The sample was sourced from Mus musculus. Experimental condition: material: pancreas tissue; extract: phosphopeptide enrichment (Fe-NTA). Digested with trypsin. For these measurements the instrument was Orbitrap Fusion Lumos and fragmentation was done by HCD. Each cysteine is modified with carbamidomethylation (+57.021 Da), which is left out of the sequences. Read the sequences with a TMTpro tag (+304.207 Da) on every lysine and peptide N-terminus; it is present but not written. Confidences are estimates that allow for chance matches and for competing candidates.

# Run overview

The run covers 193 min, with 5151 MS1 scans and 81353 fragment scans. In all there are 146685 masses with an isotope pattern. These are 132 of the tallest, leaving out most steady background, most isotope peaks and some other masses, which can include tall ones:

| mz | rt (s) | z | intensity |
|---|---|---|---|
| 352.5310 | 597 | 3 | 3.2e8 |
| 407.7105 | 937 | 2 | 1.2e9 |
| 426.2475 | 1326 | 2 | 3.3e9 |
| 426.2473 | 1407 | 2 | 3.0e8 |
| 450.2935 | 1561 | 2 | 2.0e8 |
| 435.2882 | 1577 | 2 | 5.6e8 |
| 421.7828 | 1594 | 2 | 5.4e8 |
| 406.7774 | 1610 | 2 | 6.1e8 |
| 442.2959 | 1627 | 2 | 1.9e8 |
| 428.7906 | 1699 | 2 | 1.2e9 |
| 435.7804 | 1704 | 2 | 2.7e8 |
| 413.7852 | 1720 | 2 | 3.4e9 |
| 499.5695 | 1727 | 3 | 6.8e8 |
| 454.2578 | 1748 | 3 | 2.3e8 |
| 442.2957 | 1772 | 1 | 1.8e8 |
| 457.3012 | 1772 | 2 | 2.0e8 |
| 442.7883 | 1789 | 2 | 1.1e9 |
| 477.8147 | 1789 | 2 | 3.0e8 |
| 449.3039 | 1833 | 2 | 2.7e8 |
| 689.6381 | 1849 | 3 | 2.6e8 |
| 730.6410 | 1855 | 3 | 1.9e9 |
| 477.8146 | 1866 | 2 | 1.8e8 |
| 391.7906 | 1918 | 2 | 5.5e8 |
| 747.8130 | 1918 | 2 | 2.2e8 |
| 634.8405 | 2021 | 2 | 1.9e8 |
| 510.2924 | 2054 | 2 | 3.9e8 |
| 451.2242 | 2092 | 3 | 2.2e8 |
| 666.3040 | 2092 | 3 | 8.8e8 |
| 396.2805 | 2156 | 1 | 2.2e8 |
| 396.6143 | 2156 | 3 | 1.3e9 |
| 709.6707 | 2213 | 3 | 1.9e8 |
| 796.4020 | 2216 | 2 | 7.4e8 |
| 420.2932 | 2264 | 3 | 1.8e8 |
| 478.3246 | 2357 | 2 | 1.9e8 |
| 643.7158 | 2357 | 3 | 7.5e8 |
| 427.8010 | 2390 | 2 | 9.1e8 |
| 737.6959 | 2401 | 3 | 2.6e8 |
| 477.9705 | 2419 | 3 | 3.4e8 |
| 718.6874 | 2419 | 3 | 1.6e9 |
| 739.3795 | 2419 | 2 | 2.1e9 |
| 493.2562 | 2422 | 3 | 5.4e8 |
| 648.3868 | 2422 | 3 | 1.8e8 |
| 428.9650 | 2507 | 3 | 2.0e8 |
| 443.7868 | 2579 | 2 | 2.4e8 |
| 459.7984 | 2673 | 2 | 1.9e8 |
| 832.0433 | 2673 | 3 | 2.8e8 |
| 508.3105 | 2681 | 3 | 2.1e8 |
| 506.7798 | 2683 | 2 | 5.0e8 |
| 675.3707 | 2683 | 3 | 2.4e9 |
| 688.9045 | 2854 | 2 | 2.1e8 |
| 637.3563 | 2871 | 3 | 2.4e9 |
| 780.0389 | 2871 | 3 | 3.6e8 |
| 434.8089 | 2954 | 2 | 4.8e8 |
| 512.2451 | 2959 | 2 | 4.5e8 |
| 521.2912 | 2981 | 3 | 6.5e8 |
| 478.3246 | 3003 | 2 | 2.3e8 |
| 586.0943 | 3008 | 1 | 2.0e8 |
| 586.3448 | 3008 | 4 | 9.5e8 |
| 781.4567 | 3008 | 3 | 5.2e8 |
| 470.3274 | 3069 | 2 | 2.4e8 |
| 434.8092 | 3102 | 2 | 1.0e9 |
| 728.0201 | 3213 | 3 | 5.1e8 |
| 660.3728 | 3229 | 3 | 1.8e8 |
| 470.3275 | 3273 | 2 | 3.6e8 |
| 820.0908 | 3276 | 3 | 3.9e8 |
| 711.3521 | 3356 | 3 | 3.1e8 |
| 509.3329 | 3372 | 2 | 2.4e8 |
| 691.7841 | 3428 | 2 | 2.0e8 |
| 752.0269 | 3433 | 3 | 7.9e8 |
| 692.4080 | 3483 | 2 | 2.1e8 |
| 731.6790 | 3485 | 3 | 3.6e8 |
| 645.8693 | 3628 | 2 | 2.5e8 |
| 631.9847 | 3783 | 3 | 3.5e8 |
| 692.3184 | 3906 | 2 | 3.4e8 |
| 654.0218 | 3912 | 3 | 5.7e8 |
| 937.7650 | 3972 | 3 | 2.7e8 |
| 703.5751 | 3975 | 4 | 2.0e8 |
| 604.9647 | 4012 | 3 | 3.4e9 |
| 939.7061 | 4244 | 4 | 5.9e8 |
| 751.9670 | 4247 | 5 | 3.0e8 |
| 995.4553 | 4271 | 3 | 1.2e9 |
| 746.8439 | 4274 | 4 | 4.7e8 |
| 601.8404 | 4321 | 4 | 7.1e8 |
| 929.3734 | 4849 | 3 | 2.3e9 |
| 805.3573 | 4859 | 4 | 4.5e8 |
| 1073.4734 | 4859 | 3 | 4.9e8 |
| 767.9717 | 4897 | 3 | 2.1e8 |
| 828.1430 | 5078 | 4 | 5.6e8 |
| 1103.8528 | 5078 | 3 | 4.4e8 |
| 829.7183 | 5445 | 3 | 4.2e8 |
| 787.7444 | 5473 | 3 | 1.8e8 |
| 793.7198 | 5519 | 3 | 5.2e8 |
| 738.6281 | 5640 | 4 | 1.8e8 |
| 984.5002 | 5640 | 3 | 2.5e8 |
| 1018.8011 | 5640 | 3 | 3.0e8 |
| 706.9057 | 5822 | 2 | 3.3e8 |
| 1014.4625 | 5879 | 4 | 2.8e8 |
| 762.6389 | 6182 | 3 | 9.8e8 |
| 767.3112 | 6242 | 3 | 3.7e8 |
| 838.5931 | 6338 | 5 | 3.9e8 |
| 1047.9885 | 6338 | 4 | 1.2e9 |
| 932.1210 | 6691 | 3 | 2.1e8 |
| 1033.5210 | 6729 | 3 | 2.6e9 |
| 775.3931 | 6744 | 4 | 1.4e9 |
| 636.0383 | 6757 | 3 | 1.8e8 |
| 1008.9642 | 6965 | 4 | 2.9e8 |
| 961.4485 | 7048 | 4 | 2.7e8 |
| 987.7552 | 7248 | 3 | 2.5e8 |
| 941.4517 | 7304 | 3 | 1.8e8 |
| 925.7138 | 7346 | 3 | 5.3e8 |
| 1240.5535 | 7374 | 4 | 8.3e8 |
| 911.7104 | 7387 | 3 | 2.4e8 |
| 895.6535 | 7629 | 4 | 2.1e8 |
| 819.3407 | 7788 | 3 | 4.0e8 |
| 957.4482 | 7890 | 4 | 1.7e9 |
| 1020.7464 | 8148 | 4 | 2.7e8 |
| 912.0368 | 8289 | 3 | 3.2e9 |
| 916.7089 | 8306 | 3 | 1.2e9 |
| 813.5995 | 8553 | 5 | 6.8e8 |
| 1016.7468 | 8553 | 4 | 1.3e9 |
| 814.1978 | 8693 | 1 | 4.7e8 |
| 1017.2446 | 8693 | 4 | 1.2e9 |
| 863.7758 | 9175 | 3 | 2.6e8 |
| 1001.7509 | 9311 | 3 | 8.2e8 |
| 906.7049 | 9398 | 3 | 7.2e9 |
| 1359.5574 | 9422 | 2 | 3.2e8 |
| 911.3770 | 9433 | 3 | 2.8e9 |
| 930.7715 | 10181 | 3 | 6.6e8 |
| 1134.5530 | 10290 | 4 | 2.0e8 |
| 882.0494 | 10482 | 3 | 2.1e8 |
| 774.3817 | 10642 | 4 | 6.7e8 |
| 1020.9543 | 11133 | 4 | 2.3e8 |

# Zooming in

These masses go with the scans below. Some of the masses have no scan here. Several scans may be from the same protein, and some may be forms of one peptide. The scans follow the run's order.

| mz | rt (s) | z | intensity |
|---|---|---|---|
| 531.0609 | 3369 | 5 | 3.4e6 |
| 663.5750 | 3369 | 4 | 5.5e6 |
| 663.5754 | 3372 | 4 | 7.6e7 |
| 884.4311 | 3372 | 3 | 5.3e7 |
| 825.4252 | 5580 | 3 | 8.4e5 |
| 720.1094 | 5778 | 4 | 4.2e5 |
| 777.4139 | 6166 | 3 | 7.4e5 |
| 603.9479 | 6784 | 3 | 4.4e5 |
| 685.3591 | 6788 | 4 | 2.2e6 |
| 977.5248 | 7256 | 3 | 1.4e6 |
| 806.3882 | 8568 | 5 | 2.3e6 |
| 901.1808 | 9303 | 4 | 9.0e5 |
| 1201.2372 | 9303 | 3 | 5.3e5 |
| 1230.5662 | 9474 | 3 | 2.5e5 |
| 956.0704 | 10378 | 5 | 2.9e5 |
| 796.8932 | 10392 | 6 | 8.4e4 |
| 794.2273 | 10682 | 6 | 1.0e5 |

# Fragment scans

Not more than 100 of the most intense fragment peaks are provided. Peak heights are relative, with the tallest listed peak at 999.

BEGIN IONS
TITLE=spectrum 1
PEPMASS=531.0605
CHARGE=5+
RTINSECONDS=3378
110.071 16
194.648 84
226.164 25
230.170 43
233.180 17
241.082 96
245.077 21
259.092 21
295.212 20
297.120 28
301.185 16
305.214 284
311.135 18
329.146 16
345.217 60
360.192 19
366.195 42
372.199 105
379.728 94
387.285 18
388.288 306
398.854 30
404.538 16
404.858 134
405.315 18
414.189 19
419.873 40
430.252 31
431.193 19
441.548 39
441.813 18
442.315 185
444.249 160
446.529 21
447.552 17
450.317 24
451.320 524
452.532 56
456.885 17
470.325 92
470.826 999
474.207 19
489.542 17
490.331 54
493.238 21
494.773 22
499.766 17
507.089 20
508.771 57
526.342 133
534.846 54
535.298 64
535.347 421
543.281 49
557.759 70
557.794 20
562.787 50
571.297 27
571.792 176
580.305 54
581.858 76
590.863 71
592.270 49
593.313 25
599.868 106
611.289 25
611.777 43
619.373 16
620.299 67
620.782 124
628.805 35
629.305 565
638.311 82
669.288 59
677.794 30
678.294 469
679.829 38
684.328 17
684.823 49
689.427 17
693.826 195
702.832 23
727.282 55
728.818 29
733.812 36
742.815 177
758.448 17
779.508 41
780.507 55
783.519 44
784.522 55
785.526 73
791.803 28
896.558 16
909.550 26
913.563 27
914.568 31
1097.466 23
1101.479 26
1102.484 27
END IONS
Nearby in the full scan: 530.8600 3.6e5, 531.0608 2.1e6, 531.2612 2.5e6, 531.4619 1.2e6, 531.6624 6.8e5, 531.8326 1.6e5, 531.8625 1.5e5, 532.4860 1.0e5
Top candidate: RVES[Phospho]EES[Phospho]GDEEGKK
Confidence: 99%
Matched peaks:
451.320	y(1)
226.164	y(1)^2+
442.315	y(2)^2+
295.212	y(2)^3+
470.826	y(3)^2+
535.347	y(4)^2+
599.868	y(5)^2+
689.427	b(3)
345.217	b(3)^2+
493.238	b(5)^2+
557.759	b(6)^2+
727.282	b(9)^2+
791.803	b(10)^2+
526.342	y(4)-H2O^2+
590.863	y(5)-H2O^2+
758.448	b(4)-H3PO4
379.728	b(4)-H3PO4^2+
444.249	b(5)-H3PO4^2+
508.771	b(6)-H3PO4^2+
592.270	b(7)-H3PO4^2+
620.782	b(8)-H3PO4^2+
678.294	b(9)-H3PO4^2+
742.815	b(10)-H3PO4^2+
241.082	int. EE-H2O
245.077	int. DE
259.092	int. EE
490.331	int. GK
619.373	int. EGK
305.214	tag ion

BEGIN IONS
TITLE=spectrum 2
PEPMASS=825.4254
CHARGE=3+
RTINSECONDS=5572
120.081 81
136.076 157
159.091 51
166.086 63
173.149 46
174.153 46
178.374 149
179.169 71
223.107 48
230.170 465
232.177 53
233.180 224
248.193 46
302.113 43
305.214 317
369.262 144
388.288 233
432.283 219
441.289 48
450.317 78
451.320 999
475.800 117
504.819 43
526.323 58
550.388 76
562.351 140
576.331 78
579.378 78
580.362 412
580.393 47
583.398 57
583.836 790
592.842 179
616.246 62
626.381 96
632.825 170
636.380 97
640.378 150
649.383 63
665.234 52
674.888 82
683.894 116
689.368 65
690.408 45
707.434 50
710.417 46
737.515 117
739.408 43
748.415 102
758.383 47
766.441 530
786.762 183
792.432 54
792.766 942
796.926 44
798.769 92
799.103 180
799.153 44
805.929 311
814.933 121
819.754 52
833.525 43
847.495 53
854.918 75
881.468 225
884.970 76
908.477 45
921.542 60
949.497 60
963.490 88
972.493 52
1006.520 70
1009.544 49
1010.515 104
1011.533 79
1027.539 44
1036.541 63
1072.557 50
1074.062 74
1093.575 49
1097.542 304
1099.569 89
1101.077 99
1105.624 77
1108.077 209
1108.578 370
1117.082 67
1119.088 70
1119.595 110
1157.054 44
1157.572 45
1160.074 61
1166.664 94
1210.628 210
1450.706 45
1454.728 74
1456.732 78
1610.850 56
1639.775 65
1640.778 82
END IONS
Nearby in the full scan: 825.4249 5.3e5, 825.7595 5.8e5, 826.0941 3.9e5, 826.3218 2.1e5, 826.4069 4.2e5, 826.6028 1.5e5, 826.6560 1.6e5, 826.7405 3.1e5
Top candidate: KGS[Phospho]STDISEDWEK
Confidence: 70%
Lower-ranked matches: KGSS[Phospho]TDISEDWEK [25%]
These differ only in where the modification sits.
Matched peaks for the first candidate:
451.320	y(1)
580.362	y(2)
766.441	y(3)
881.468	y(4)
1010.515	y(5)
1097.542	y(6)
1210.628	y(7)
737.515	b(1)
369.262	b(1)^2+
632.825	b(6)^2+
689.368	b(7)^2+
854.918	b(10)^2+
562.351	y(2)-H2O
1639.775	y(12)-H3PO4
432.283	b(3)-H3PO4^2+
475.800	b(4)-H3PO4^2+
526.323	b(5)-H3PO4^2+
1166.664	b(6)-H3PO4
583.836	b(6)-H3PO4^2+
640.378	b(7)-H3PO4^2+
683.894	b(8)-H3PO4^2+
748.415	b(9)-H3PO4^2+
1610.850	b(10)-H3PO4
805.929	b(10)-H3PO4^2+
963.490	b(12)-H3PO4^2+
792.766	precursor-H3PO4^3+
819.754	precursor-NH3^3+
302.113	int. DW
159.091	W immonium
305.214	tag ion
1640.778	y(12)-H3PO4 13C

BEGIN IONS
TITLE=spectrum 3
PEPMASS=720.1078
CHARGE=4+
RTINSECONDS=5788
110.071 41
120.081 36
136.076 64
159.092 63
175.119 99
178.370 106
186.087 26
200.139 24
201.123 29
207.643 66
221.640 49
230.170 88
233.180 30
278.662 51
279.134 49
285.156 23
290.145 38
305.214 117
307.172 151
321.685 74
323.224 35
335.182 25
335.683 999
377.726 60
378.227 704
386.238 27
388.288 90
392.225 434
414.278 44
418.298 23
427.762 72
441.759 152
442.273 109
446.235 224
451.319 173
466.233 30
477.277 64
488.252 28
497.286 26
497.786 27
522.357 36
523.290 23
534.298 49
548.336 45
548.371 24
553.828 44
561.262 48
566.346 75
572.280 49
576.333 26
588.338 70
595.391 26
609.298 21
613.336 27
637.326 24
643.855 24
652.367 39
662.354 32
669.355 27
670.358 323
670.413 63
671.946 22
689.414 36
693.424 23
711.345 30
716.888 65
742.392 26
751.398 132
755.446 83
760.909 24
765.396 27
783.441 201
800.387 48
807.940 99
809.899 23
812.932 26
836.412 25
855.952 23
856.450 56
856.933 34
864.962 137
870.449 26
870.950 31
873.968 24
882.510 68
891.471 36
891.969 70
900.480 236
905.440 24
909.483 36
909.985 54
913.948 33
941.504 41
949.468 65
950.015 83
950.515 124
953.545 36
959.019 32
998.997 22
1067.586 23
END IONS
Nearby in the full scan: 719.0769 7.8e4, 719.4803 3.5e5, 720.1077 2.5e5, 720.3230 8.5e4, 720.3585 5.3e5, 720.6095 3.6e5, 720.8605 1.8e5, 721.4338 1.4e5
Top candidate: HGGGGIVANLS[Phospho]EQS[Phospho]LKDGVDR
Confidence: 99%
Matched peaks:
175.119	y(1)
290.145	y(2)
446.235	y(4)
561.262	y(5)
497.286	y(6)^2+
553.828	y(7)^2+
637.326	y(8)^2+
442.273	b(1)
221.640	b(1)^2+
278.662	b(3)^2+
613.336	b(4)
307.172	b(4)^2+
670.358	b(5)
335.683	b(5)^2+
783.441	b(6)
392.225	b(6)^2+
882.510	b(7)
441.759	b(7)^2+
953.545	b(8)
477.277	b(8)^2+
1067.586	b(9)
534.298	b(9)^2+
588.338	y(8)-H3PO4^2+
652.367	y(9)-H3PO4^2+
716.888	y(10)-H3PO4^2+
800.387	y(11)-H3PO4^2+
856.933	y(12)-H3PO4^2+
913.948	y(13)-H3PO4^2+
949.468	y(14)-H3PO4^2+
998.997	y(15)-H3PO4^2+
414.278	a(1)
755.446	a(6)
186.087	int. AN
285.156	int. VAN
548.336	int. KD
110.071	H immonium
305.214	tag ion
497.786	y(6)^2+ 13C

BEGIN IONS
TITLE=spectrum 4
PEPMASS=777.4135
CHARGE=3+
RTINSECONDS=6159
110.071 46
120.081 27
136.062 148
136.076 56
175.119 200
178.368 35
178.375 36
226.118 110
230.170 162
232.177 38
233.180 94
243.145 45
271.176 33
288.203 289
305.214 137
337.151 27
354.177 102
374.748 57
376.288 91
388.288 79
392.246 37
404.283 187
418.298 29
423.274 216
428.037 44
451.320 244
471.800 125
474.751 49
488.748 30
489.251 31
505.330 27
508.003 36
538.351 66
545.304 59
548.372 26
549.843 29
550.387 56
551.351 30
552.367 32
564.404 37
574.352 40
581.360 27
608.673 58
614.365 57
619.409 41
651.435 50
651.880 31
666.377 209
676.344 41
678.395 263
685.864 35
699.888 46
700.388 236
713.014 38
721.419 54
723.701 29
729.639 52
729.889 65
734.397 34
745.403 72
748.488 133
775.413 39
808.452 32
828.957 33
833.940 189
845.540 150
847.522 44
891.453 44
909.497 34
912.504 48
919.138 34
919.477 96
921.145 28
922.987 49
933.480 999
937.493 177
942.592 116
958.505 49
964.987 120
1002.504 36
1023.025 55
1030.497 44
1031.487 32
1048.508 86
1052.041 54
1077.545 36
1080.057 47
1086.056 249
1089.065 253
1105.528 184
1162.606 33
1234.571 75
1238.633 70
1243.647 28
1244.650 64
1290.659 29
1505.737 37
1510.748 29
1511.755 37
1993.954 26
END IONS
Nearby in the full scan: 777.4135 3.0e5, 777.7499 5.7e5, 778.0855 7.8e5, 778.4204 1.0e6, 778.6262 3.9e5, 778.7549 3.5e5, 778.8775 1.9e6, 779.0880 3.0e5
Top candidate: SLS[Phospho]FSEPQQPPPTVK
Confidence: 75%
Lower-ranked matches: SLSFS[Phospho]EPQQPPPTVK [25%]
These differ only in where the modification sits.
Matched peaks for the first candidate:
451.320	y(1)
550.387	y(2)
651.435	y(3)
748.488	y(4)
374.748	y(4)^2+
845.540	y(5)
423.274	y(5)^2+
942.592	y(6)
471.800	y(6)^2+
392.246	b(1)
505.330	b(2)
574.352	b(3)-H3PO4
721.419	b(4)-H3PO4
808.452	b(5)-H3PO4
937.493	b(6)-H3PO4
1162.606	b(8)-H3PO4
1290.659	b(9)-H3PO4
120.081	F immonium
305.214	tag ion

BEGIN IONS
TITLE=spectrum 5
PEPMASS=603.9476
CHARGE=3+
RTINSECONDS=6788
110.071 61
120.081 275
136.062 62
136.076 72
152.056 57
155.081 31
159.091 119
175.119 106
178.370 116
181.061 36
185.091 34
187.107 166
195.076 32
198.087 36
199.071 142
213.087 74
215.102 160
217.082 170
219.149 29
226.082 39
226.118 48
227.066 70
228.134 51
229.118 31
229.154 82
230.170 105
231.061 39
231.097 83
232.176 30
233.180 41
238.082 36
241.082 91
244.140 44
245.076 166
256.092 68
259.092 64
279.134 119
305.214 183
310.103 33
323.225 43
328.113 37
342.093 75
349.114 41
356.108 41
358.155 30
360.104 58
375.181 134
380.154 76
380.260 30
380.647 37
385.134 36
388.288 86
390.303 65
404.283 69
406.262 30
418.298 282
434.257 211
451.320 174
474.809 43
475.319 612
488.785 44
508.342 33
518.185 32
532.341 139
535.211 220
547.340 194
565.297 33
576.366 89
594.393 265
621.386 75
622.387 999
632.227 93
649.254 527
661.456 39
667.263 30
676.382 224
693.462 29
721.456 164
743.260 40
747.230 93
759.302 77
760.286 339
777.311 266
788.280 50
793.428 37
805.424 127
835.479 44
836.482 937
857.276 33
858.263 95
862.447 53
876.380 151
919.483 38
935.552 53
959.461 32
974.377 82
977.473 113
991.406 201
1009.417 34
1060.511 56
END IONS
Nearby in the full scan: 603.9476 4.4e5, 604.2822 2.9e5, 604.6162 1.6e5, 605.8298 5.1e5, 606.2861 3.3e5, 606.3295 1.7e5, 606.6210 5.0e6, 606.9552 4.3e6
Top candidate: LGFVDVQNCMS[Phospho]R
Confidence: 99%
Matched peaks:
175.119	y(1)
747.230	y(5)
418.298	b(1)
475.319	b(2)
622.387	b(3)
721.456	b(4)
836.482	b(5)
935.552	b(6)
244.140	y(2)-H3PO4
375.181	y(3)-H3PO4
535.211	y(4)-H3PO4
649.254	y(5)-H3PO4
777.311	y(6)-H3PO4
857.276	y(6)-H2O
858.263	y(6)-NH3
876.380	y(7)-H3PO4
991.406	y(8)-H3PO4
390.303	a(1)
594.393	a(3)
693.462	a(4)
187.107	int. VD-CO
215.102	int. VD
228.134	int. VQ
120.081	F immonium
305.214	tag ion

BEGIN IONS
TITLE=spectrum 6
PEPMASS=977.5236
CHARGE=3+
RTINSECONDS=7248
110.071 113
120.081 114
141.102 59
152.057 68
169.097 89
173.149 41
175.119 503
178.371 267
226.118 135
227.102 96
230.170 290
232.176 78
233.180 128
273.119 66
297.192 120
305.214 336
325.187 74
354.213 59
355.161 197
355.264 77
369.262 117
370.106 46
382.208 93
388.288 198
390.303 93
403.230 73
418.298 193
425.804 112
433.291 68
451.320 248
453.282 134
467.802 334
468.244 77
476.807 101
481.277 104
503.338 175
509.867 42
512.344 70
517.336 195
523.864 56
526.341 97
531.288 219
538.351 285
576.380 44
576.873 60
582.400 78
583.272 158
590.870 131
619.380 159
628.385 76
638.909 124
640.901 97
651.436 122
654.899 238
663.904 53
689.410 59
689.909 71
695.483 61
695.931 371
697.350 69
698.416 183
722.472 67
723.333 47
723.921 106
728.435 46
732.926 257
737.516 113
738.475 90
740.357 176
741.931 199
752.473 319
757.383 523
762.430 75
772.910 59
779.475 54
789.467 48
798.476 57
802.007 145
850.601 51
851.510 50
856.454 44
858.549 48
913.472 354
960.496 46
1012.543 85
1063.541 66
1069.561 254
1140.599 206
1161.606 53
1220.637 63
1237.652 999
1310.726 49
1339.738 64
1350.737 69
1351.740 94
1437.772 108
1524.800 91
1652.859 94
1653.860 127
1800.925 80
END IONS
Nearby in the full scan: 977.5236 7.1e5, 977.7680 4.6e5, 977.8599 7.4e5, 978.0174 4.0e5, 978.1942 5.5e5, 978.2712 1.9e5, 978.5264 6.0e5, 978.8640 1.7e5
Top candidate: KQS[Phospho]VFGASSLPAGVGVPEQLDR
Confidence: 99%
Matched peaks:
175.119	y(1)
403.230	y(3)
531.288	y(4)
757.383	y(6)
856.454	y(7)
913.472	y(8)
1012.543	y(9)
1069.561	y(10)
1140.599	y(11)
1237.652	y(12)
1350.737	y(13)
1437.772	y(14)
1524.800	y(15)
1652.859	y(17)
737.516	b(1)
369.262	b(1)^2+
433.291	b(2)^2+
273.119	y(2)-NH3
740.357	y(6)-NH3
467.802	b(3)-H3PO4^2+
517.336	b(4)-H3PO4^2+
590.870	b(5)-H3PO4^2+
619.380	b(6)-H3PO4^2+
654.899	b(7)-H3PO4^2+
698.416	b(8)-H3PO4^2+
741.931	b(9)-H3PO4^2+
798.476	b(10)-H3PO4^2+
141.102	int. PA-CO
169.097	int. PA
226.118	int. PAG
227.102	int. PE
325.187	int. PAGV
355.161	int. PEQ
382.208	int. PAGVG
468.244	int. PEQL
481.277	int. PAGVGV
583.272	int. PEQLD
120.081	F immonium
305.214	tag ion
1351.740	y(13) 13C
1653.860	y(17) 13C

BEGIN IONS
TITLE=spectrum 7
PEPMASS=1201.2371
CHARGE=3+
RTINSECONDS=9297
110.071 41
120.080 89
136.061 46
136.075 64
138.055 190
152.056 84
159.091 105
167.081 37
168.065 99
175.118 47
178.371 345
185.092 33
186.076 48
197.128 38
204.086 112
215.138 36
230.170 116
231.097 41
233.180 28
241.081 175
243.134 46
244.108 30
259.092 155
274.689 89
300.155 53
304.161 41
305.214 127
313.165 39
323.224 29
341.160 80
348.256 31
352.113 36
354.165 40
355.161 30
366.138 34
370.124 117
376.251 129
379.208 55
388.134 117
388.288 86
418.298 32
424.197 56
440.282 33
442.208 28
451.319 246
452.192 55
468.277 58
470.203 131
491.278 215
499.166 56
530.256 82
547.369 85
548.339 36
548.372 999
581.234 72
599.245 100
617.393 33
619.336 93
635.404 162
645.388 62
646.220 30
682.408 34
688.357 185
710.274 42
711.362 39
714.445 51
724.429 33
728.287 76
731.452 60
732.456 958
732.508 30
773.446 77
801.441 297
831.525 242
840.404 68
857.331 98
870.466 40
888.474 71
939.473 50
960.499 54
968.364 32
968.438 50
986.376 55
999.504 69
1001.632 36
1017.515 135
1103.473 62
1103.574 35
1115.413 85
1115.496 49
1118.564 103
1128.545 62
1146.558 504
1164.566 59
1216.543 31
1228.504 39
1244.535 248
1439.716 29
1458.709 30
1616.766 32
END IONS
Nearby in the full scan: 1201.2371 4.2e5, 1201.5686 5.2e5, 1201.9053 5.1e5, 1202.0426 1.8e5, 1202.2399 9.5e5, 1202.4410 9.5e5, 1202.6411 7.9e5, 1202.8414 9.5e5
Top candidate: ADQS[Phospho]ISEEPGWEEEEEELEGIVPSPK
Confidence: 95%
Matched peaks:
451.319	y(1)
548.372	y(2)
274.689	y(2)^2+
635.404	y(3)
732.456	y(4)
831.525	y(5)
1001.632	y(7)
376.251	b(1)
491.278	b(2)
619.336	b(3)
1115.496	b(7)
1244.535	b(8)
617.393	y(3)-H2O
714.445	y(4)-H2O
688.357	b(4)-H3PO4
801.441	b(5)-H3PO4
888.474	b(6)-H3PO4
968.438	b(6)-H2O
1017.515	b(7)-H3PO4
1146.558	b(8)-H3PO4
348.256	a(1)
1216.543	a(8)
167.081	int. PS-H2O
185.092	int. PS
197.128	int. VP
215.138	int. EL-CO
231.097	int. EE-CO
241.081	int. EE-H2O
243.134	int. EL
244.108	int. GW
259.092	int. EE
300.155	int. LEG
341.160	int. PGW
370.124	int. EEE-H2O
388.134	int. EEE
470.203	int. EPGW
599.245	int. PGWEE
728.287	int. PGWEEE
159.091	W immonium
305.214	tag ion

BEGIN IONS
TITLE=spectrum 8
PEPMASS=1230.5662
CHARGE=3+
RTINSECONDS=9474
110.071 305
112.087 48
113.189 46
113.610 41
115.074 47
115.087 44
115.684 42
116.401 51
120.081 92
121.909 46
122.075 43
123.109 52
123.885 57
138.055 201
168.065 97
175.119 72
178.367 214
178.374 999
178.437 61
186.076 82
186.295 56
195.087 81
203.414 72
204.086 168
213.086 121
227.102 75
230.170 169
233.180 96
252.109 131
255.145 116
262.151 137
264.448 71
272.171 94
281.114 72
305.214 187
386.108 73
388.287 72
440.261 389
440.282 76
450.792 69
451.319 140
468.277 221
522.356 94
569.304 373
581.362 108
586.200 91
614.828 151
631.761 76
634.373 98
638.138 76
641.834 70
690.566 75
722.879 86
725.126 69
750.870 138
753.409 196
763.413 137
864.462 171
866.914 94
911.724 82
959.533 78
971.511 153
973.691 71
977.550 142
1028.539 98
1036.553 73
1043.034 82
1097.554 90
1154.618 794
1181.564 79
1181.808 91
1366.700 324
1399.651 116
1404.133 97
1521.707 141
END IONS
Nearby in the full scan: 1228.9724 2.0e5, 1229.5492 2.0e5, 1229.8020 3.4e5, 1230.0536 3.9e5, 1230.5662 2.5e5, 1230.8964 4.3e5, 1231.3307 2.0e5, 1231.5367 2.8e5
Top candidate: YLGDAFGS[Phospho]PQTDHGFETDPDPFLLDEPAPR selected as M+1
Confidence: 85%
Matched peaks:
175.119	y(1)
272.171	y(2)
440.261	y(4)
569.304	y(5)
1154.618	y(10)
1366.700	y(12)
468.277	b(1)
581.362	b(2)
753.409	b(4)
971.511	b(6)
1028.539	b(7)
255.145	y(2)-NH3
1097.554	b(8)-H3PO4
866.914	b(14)-H3PO4^2+
440.282	a(1)
110.071	H immonium
112.087	R-NH3 immonium
120.081	F immonium
305.214	tag ion

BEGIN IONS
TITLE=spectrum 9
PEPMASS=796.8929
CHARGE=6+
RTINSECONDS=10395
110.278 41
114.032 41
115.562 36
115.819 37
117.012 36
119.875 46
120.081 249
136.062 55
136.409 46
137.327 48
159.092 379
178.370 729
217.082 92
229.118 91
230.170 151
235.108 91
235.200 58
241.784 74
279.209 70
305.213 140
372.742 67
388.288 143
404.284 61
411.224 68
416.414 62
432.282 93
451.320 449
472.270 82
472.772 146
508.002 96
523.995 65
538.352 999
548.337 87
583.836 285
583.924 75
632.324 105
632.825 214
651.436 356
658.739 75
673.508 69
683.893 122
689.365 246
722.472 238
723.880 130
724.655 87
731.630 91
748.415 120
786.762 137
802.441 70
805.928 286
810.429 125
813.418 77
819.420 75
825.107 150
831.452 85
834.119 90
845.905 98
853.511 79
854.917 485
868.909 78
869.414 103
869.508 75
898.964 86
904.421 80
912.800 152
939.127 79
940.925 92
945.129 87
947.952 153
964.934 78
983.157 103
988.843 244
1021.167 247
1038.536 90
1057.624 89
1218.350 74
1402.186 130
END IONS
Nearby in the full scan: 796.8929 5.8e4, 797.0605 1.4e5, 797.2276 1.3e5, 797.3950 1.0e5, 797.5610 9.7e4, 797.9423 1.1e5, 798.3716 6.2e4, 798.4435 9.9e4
Top candidate: KGS[Phospho]STDISEDWEKDFDLDMTEEEVQM[Oxidation]ALSK
Confidence: 60%
Lower-ranked matches: KGS[Phospho]STDISEDWEKDFDLDM[Oxidation]TEEEVQMALSK [30%]; KGSS[Phospho]TDISEDWEKDFDLDM[Oxidation]TEEEVQMALSK [5%]
These differ only in where the modification sits.
Matched peaks for the first candidate:
451.320	y(1)
538.352	y(2)
651.436	y(3)
722.472	y(4)
869.508	y(5)
632.825	b(6)^2+
689.365	b(7)^2+
854.917	b(10)^2+
947.952	b(11)^2+
819.420	b(13)^3+
945.129	b(16)^3+
1021.167	b(18)^3+
432.282	b(3)-H3PO4^2+
472.270	b(3)-H2O^2+
583.836	b(6)-H3PO4^2+
683.893	b(8)-H3PO4^2+
723.880	b(8)-H2O^2+
748.415	b(9)-H3PO4^2+
805.928	b(10)-H3PO4^2+
845.905	b(10)-H2O^2+
898.964	b(11)-H3PO4^2+
217.082	int. TD
229.118	int. DI
548.337	int. KD
810.429	int. KDFD
120.081	F immonium
159.092	W immonium
305.213	tag ion

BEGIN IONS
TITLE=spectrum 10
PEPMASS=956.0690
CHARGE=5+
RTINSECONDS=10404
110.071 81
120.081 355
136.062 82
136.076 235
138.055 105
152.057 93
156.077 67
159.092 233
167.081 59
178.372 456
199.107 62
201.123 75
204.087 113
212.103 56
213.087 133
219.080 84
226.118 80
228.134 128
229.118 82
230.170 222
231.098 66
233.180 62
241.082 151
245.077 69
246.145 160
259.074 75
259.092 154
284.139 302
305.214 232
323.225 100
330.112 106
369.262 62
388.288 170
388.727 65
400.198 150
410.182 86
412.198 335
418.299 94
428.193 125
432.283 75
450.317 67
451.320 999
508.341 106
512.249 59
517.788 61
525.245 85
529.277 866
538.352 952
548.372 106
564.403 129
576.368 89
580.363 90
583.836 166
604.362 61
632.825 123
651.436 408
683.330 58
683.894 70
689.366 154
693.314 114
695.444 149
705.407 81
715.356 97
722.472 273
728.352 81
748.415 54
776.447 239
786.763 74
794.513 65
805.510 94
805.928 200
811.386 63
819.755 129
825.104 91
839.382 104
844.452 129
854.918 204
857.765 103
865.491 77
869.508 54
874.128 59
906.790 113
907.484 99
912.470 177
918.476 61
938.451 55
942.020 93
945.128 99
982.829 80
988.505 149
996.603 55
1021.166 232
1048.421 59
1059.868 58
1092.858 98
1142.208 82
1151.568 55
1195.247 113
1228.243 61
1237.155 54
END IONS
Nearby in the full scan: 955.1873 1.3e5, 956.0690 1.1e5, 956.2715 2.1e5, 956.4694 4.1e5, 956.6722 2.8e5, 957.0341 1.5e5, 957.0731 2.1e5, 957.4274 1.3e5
Top candidate: KGS[Phospho]STDISEDWEKDFDLDMTEEEVQM[Oxidation]ALSK
Confidence: 80%
Lower-ranked matches: KGSS[Phospho]TDISEDWEKDFDLDMTEEEVQM[Oxidation]ALSK [10%]; KGSST[Phospho]DISEDWEKDFDLDMTEEEVQM[Oxidation]ALSK [5%]
These differ only in where the modification sits.
Matched peaks for the first candidate:
451.320	y(1)
538.352	y(2)
651.436	y(3)
722.472	y(4)
869.508	y(5)
918.476	y(18)^3+
369.262	b(1)^2+
632.825	b(6)^2+
689.366	b(7)^2+
854.918	b(10)^2+
857.765	b(14)^3+
906.790	b(15)^3+
945.128	b(16)^3+
982.829	b(17)^3+
1021.166	b(18)^3+
805.510	y(5)-CH4SO
432.283	b(3)-H3PO4^2+
583.836	b(6)-H3PO4^2+
683.894	b(8)-H3PO4^2+
748.415	b(9)-H3PO4^2+
805.928	b(10)-H3PO4^2+
1237.155	b(14)-H3PO4^2+
120.081	F immonium
159.092	W immonium
305.214	tag ion

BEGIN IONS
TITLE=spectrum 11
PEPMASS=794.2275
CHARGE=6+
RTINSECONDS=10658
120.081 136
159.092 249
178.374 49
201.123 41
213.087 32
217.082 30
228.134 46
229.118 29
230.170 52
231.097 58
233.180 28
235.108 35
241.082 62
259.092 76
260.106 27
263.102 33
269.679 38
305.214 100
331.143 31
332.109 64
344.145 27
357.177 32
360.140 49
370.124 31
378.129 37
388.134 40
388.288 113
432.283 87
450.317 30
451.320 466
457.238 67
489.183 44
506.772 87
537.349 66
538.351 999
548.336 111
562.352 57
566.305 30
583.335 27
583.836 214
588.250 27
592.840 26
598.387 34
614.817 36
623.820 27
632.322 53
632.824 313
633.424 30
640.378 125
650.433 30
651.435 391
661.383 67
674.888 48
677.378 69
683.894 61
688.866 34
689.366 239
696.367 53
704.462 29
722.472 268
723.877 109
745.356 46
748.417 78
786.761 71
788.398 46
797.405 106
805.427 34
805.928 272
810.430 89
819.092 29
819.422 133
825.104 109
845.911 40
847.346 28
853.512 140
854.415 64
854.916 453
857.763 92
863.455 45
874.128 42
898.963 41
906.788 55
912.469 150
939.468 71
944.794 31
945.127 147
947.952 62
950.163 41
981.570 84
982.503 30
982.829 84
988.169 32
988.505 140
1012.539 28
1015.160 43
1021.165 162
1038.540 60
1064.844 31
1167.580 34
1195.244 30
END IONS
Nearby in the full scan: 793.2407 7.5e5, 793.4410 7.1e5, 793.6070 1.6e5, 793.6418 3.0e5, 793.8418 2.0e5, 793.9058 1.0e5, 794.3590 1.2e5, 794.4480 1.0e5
Top candidate: KGS[Phospho]STDISEDWEKDFDLDMTEEEVQMALSK
Confidence: 80%
Lower-ranked matches: KGSS[Phospho]TDISEDWEKDFDLDMTEEEVQMALSK [15%]; KGSST[Phospho]DISEDWEKDFDLDMTEEEVQMALSK [5%]
These differ only in where the modification sits.
Matched peaks for the first candidate:
451.320	y(1)
538.351	y(2)
269.679	y(2)^2+
651.435	y(3)
722.472	y(4)
853.512	y(5)
981.570	y(6)
632.824	b(6)^2+
689.366	b(7)^2+
797.405	b(9)^2+
854.916	b(10)^2+
947.952	b(11)^2+
819.422	b(13)^3+
857.763	b(14)^3+
906.788	b(15)^3+
945.127	b(16)^3+
982.829	b(17)^3+
1021.165	b(18)^3+
1064.844	b(19)^3+
633.424	y(3)-H2O
704.462	y(4)-H2O
432.283	b(3)-H3PO4^2+
566.305	b(5)-H2O^2+
583.836	b(6)-H3PO4^2+
623.820	b(6)-H2O^2+
640.378	b(7)-H3PO4^2+
683.894	b(8)-H3PO4^2+
723.877	b(8)-H2O^2+
748.417	b(9)-H3PO4^2+
788.398	b(9)-H2O^2+
805.928	b(10)-H3PO4^2+
845.911	b(10)-H2O^2+
898.963	b(11)-H3PO4^2+
201.123	int. IS
213.087	int. TE-H2O
217.082	int. TD
228.134	int. VQ
229.118	int. DI
231.097	int. TE
235.108	int. DF-CO
241.082	int. EE-H2O
259.092	int. EE
260.106	int. QM
263.102	int. DF
331.143	int. QMA
332.109	int. SED
344.145	int. DLD
357.177	int. EVQ
360.140	int. TEE
370.124	int. EEE-H2O
378.129	int. DFD
388.134	int. EEE
489.183	int. TEEE
548.336	int. KD
562.352	int. EK
677.378	int. EKD
810.430	int. KDFD
863.455	int. DWEK
120.081	F immonium
159.092	W immonium
305.214	tag ion

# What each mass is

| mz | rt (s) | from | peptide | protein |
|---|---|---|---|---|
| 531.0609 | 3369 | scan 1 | RVES[Phospho]EES[Phospho]GDEEGKK | Ppp1r7 |
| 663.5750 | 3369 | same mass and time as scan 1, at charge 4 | RVES[Phospho]EES[Phospho]GDEEGKK | Ppp1r7 |
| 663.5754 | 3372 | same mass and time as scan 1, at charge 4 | RVES[Phospho]EES[Phospho]GDEEGKK | Ppp1r7 |
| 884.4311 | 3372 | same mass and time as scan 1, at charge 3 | RVES[Phospho]EES[Phospho]GDEEGKK | Ppp1r7 |
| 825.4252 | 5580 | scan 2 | KGS[Phospho]STDISEDWEK (site uncertain) | Bsdc1 |
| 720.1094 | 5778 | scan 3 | HGGGGIVANLS[Phospho]EQS[Phospho]LKDGVDR | Ppp1r7 |
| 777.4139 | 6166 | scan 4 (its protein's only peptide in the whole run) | SLS[Phospho]FSEPQQPPPTVK (site uncertain) | Zfp395 (rests on one peptide) |
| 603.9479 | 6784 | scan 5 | LGFVDVQNCMS[Phospho]R | Itpr3 |
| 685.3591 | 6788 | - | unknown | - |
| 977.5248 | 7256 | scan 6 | KQS[Phospho]VFGASSLPAGVGVPEQLDR | Itpr3 |
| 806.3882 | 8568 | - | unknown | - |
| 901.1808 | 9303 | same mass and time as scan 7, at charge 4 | ADQS[Phospho]ISEEPGWEEEEEELEGIVPSPK | Bsdc1 |
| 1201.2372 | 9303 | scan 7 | ADQS[Phospho]ISEEPGWEEEEEELEGIVPSPK | Bsdc1 |
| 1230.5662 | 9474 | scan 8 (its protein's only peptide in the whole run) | YLGDAFGS[Phospho]PQTDHGFETDPDPFLLDEPAPR selected as M+1 | Zfp395 (rests on one peptide) |
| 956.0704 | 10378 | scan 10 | KGS[Phospho]STDISEDWEKDFDLDMTEEEVQM[Oxidation]ALSK (site uncertain) | Bsdc1 |
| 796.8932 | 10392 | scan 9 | KGS[Phospho]STDISEDWEKDFDLDMTEEEVQM[Oxidation]ALSK (site uncertain) | Bsdc1 |
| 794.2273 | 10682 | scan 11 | KGS[Phospho]STDISEDWEKDFDLDMTEEEVQMALSK (site uncertain) | Bsdc1 |

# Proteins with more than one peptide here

- Scans 1 and 3: 2 peptides of Protein phosphatase 1 regulatory subunit 7 (Ppp1r7, Q3UM45). These scans cover residues 21-55 of its 361 residues.
- Scans 2, 7, 9, 10 and 11: 3 peptides of BSD domain-containing protein 1 (Bsdc1, Q80Y55). These scans cover residues 211-236 and 382-411 of its 427 residues.
- Scans 4 and 8: 2 peptides of Zinc finger protein 395 (Zfp395, E9Q5N9). These scans cover residues 240-269 and 442-456 of its 508 residues.
- Scans 5 and 6: 2 peptides of Inositol 1,4,5-trisphosphate-gated calcium channel ITPR3 (Itpr3, P70227). These scans cover residues 932-953 and 2659-2670 of its 2670 residues.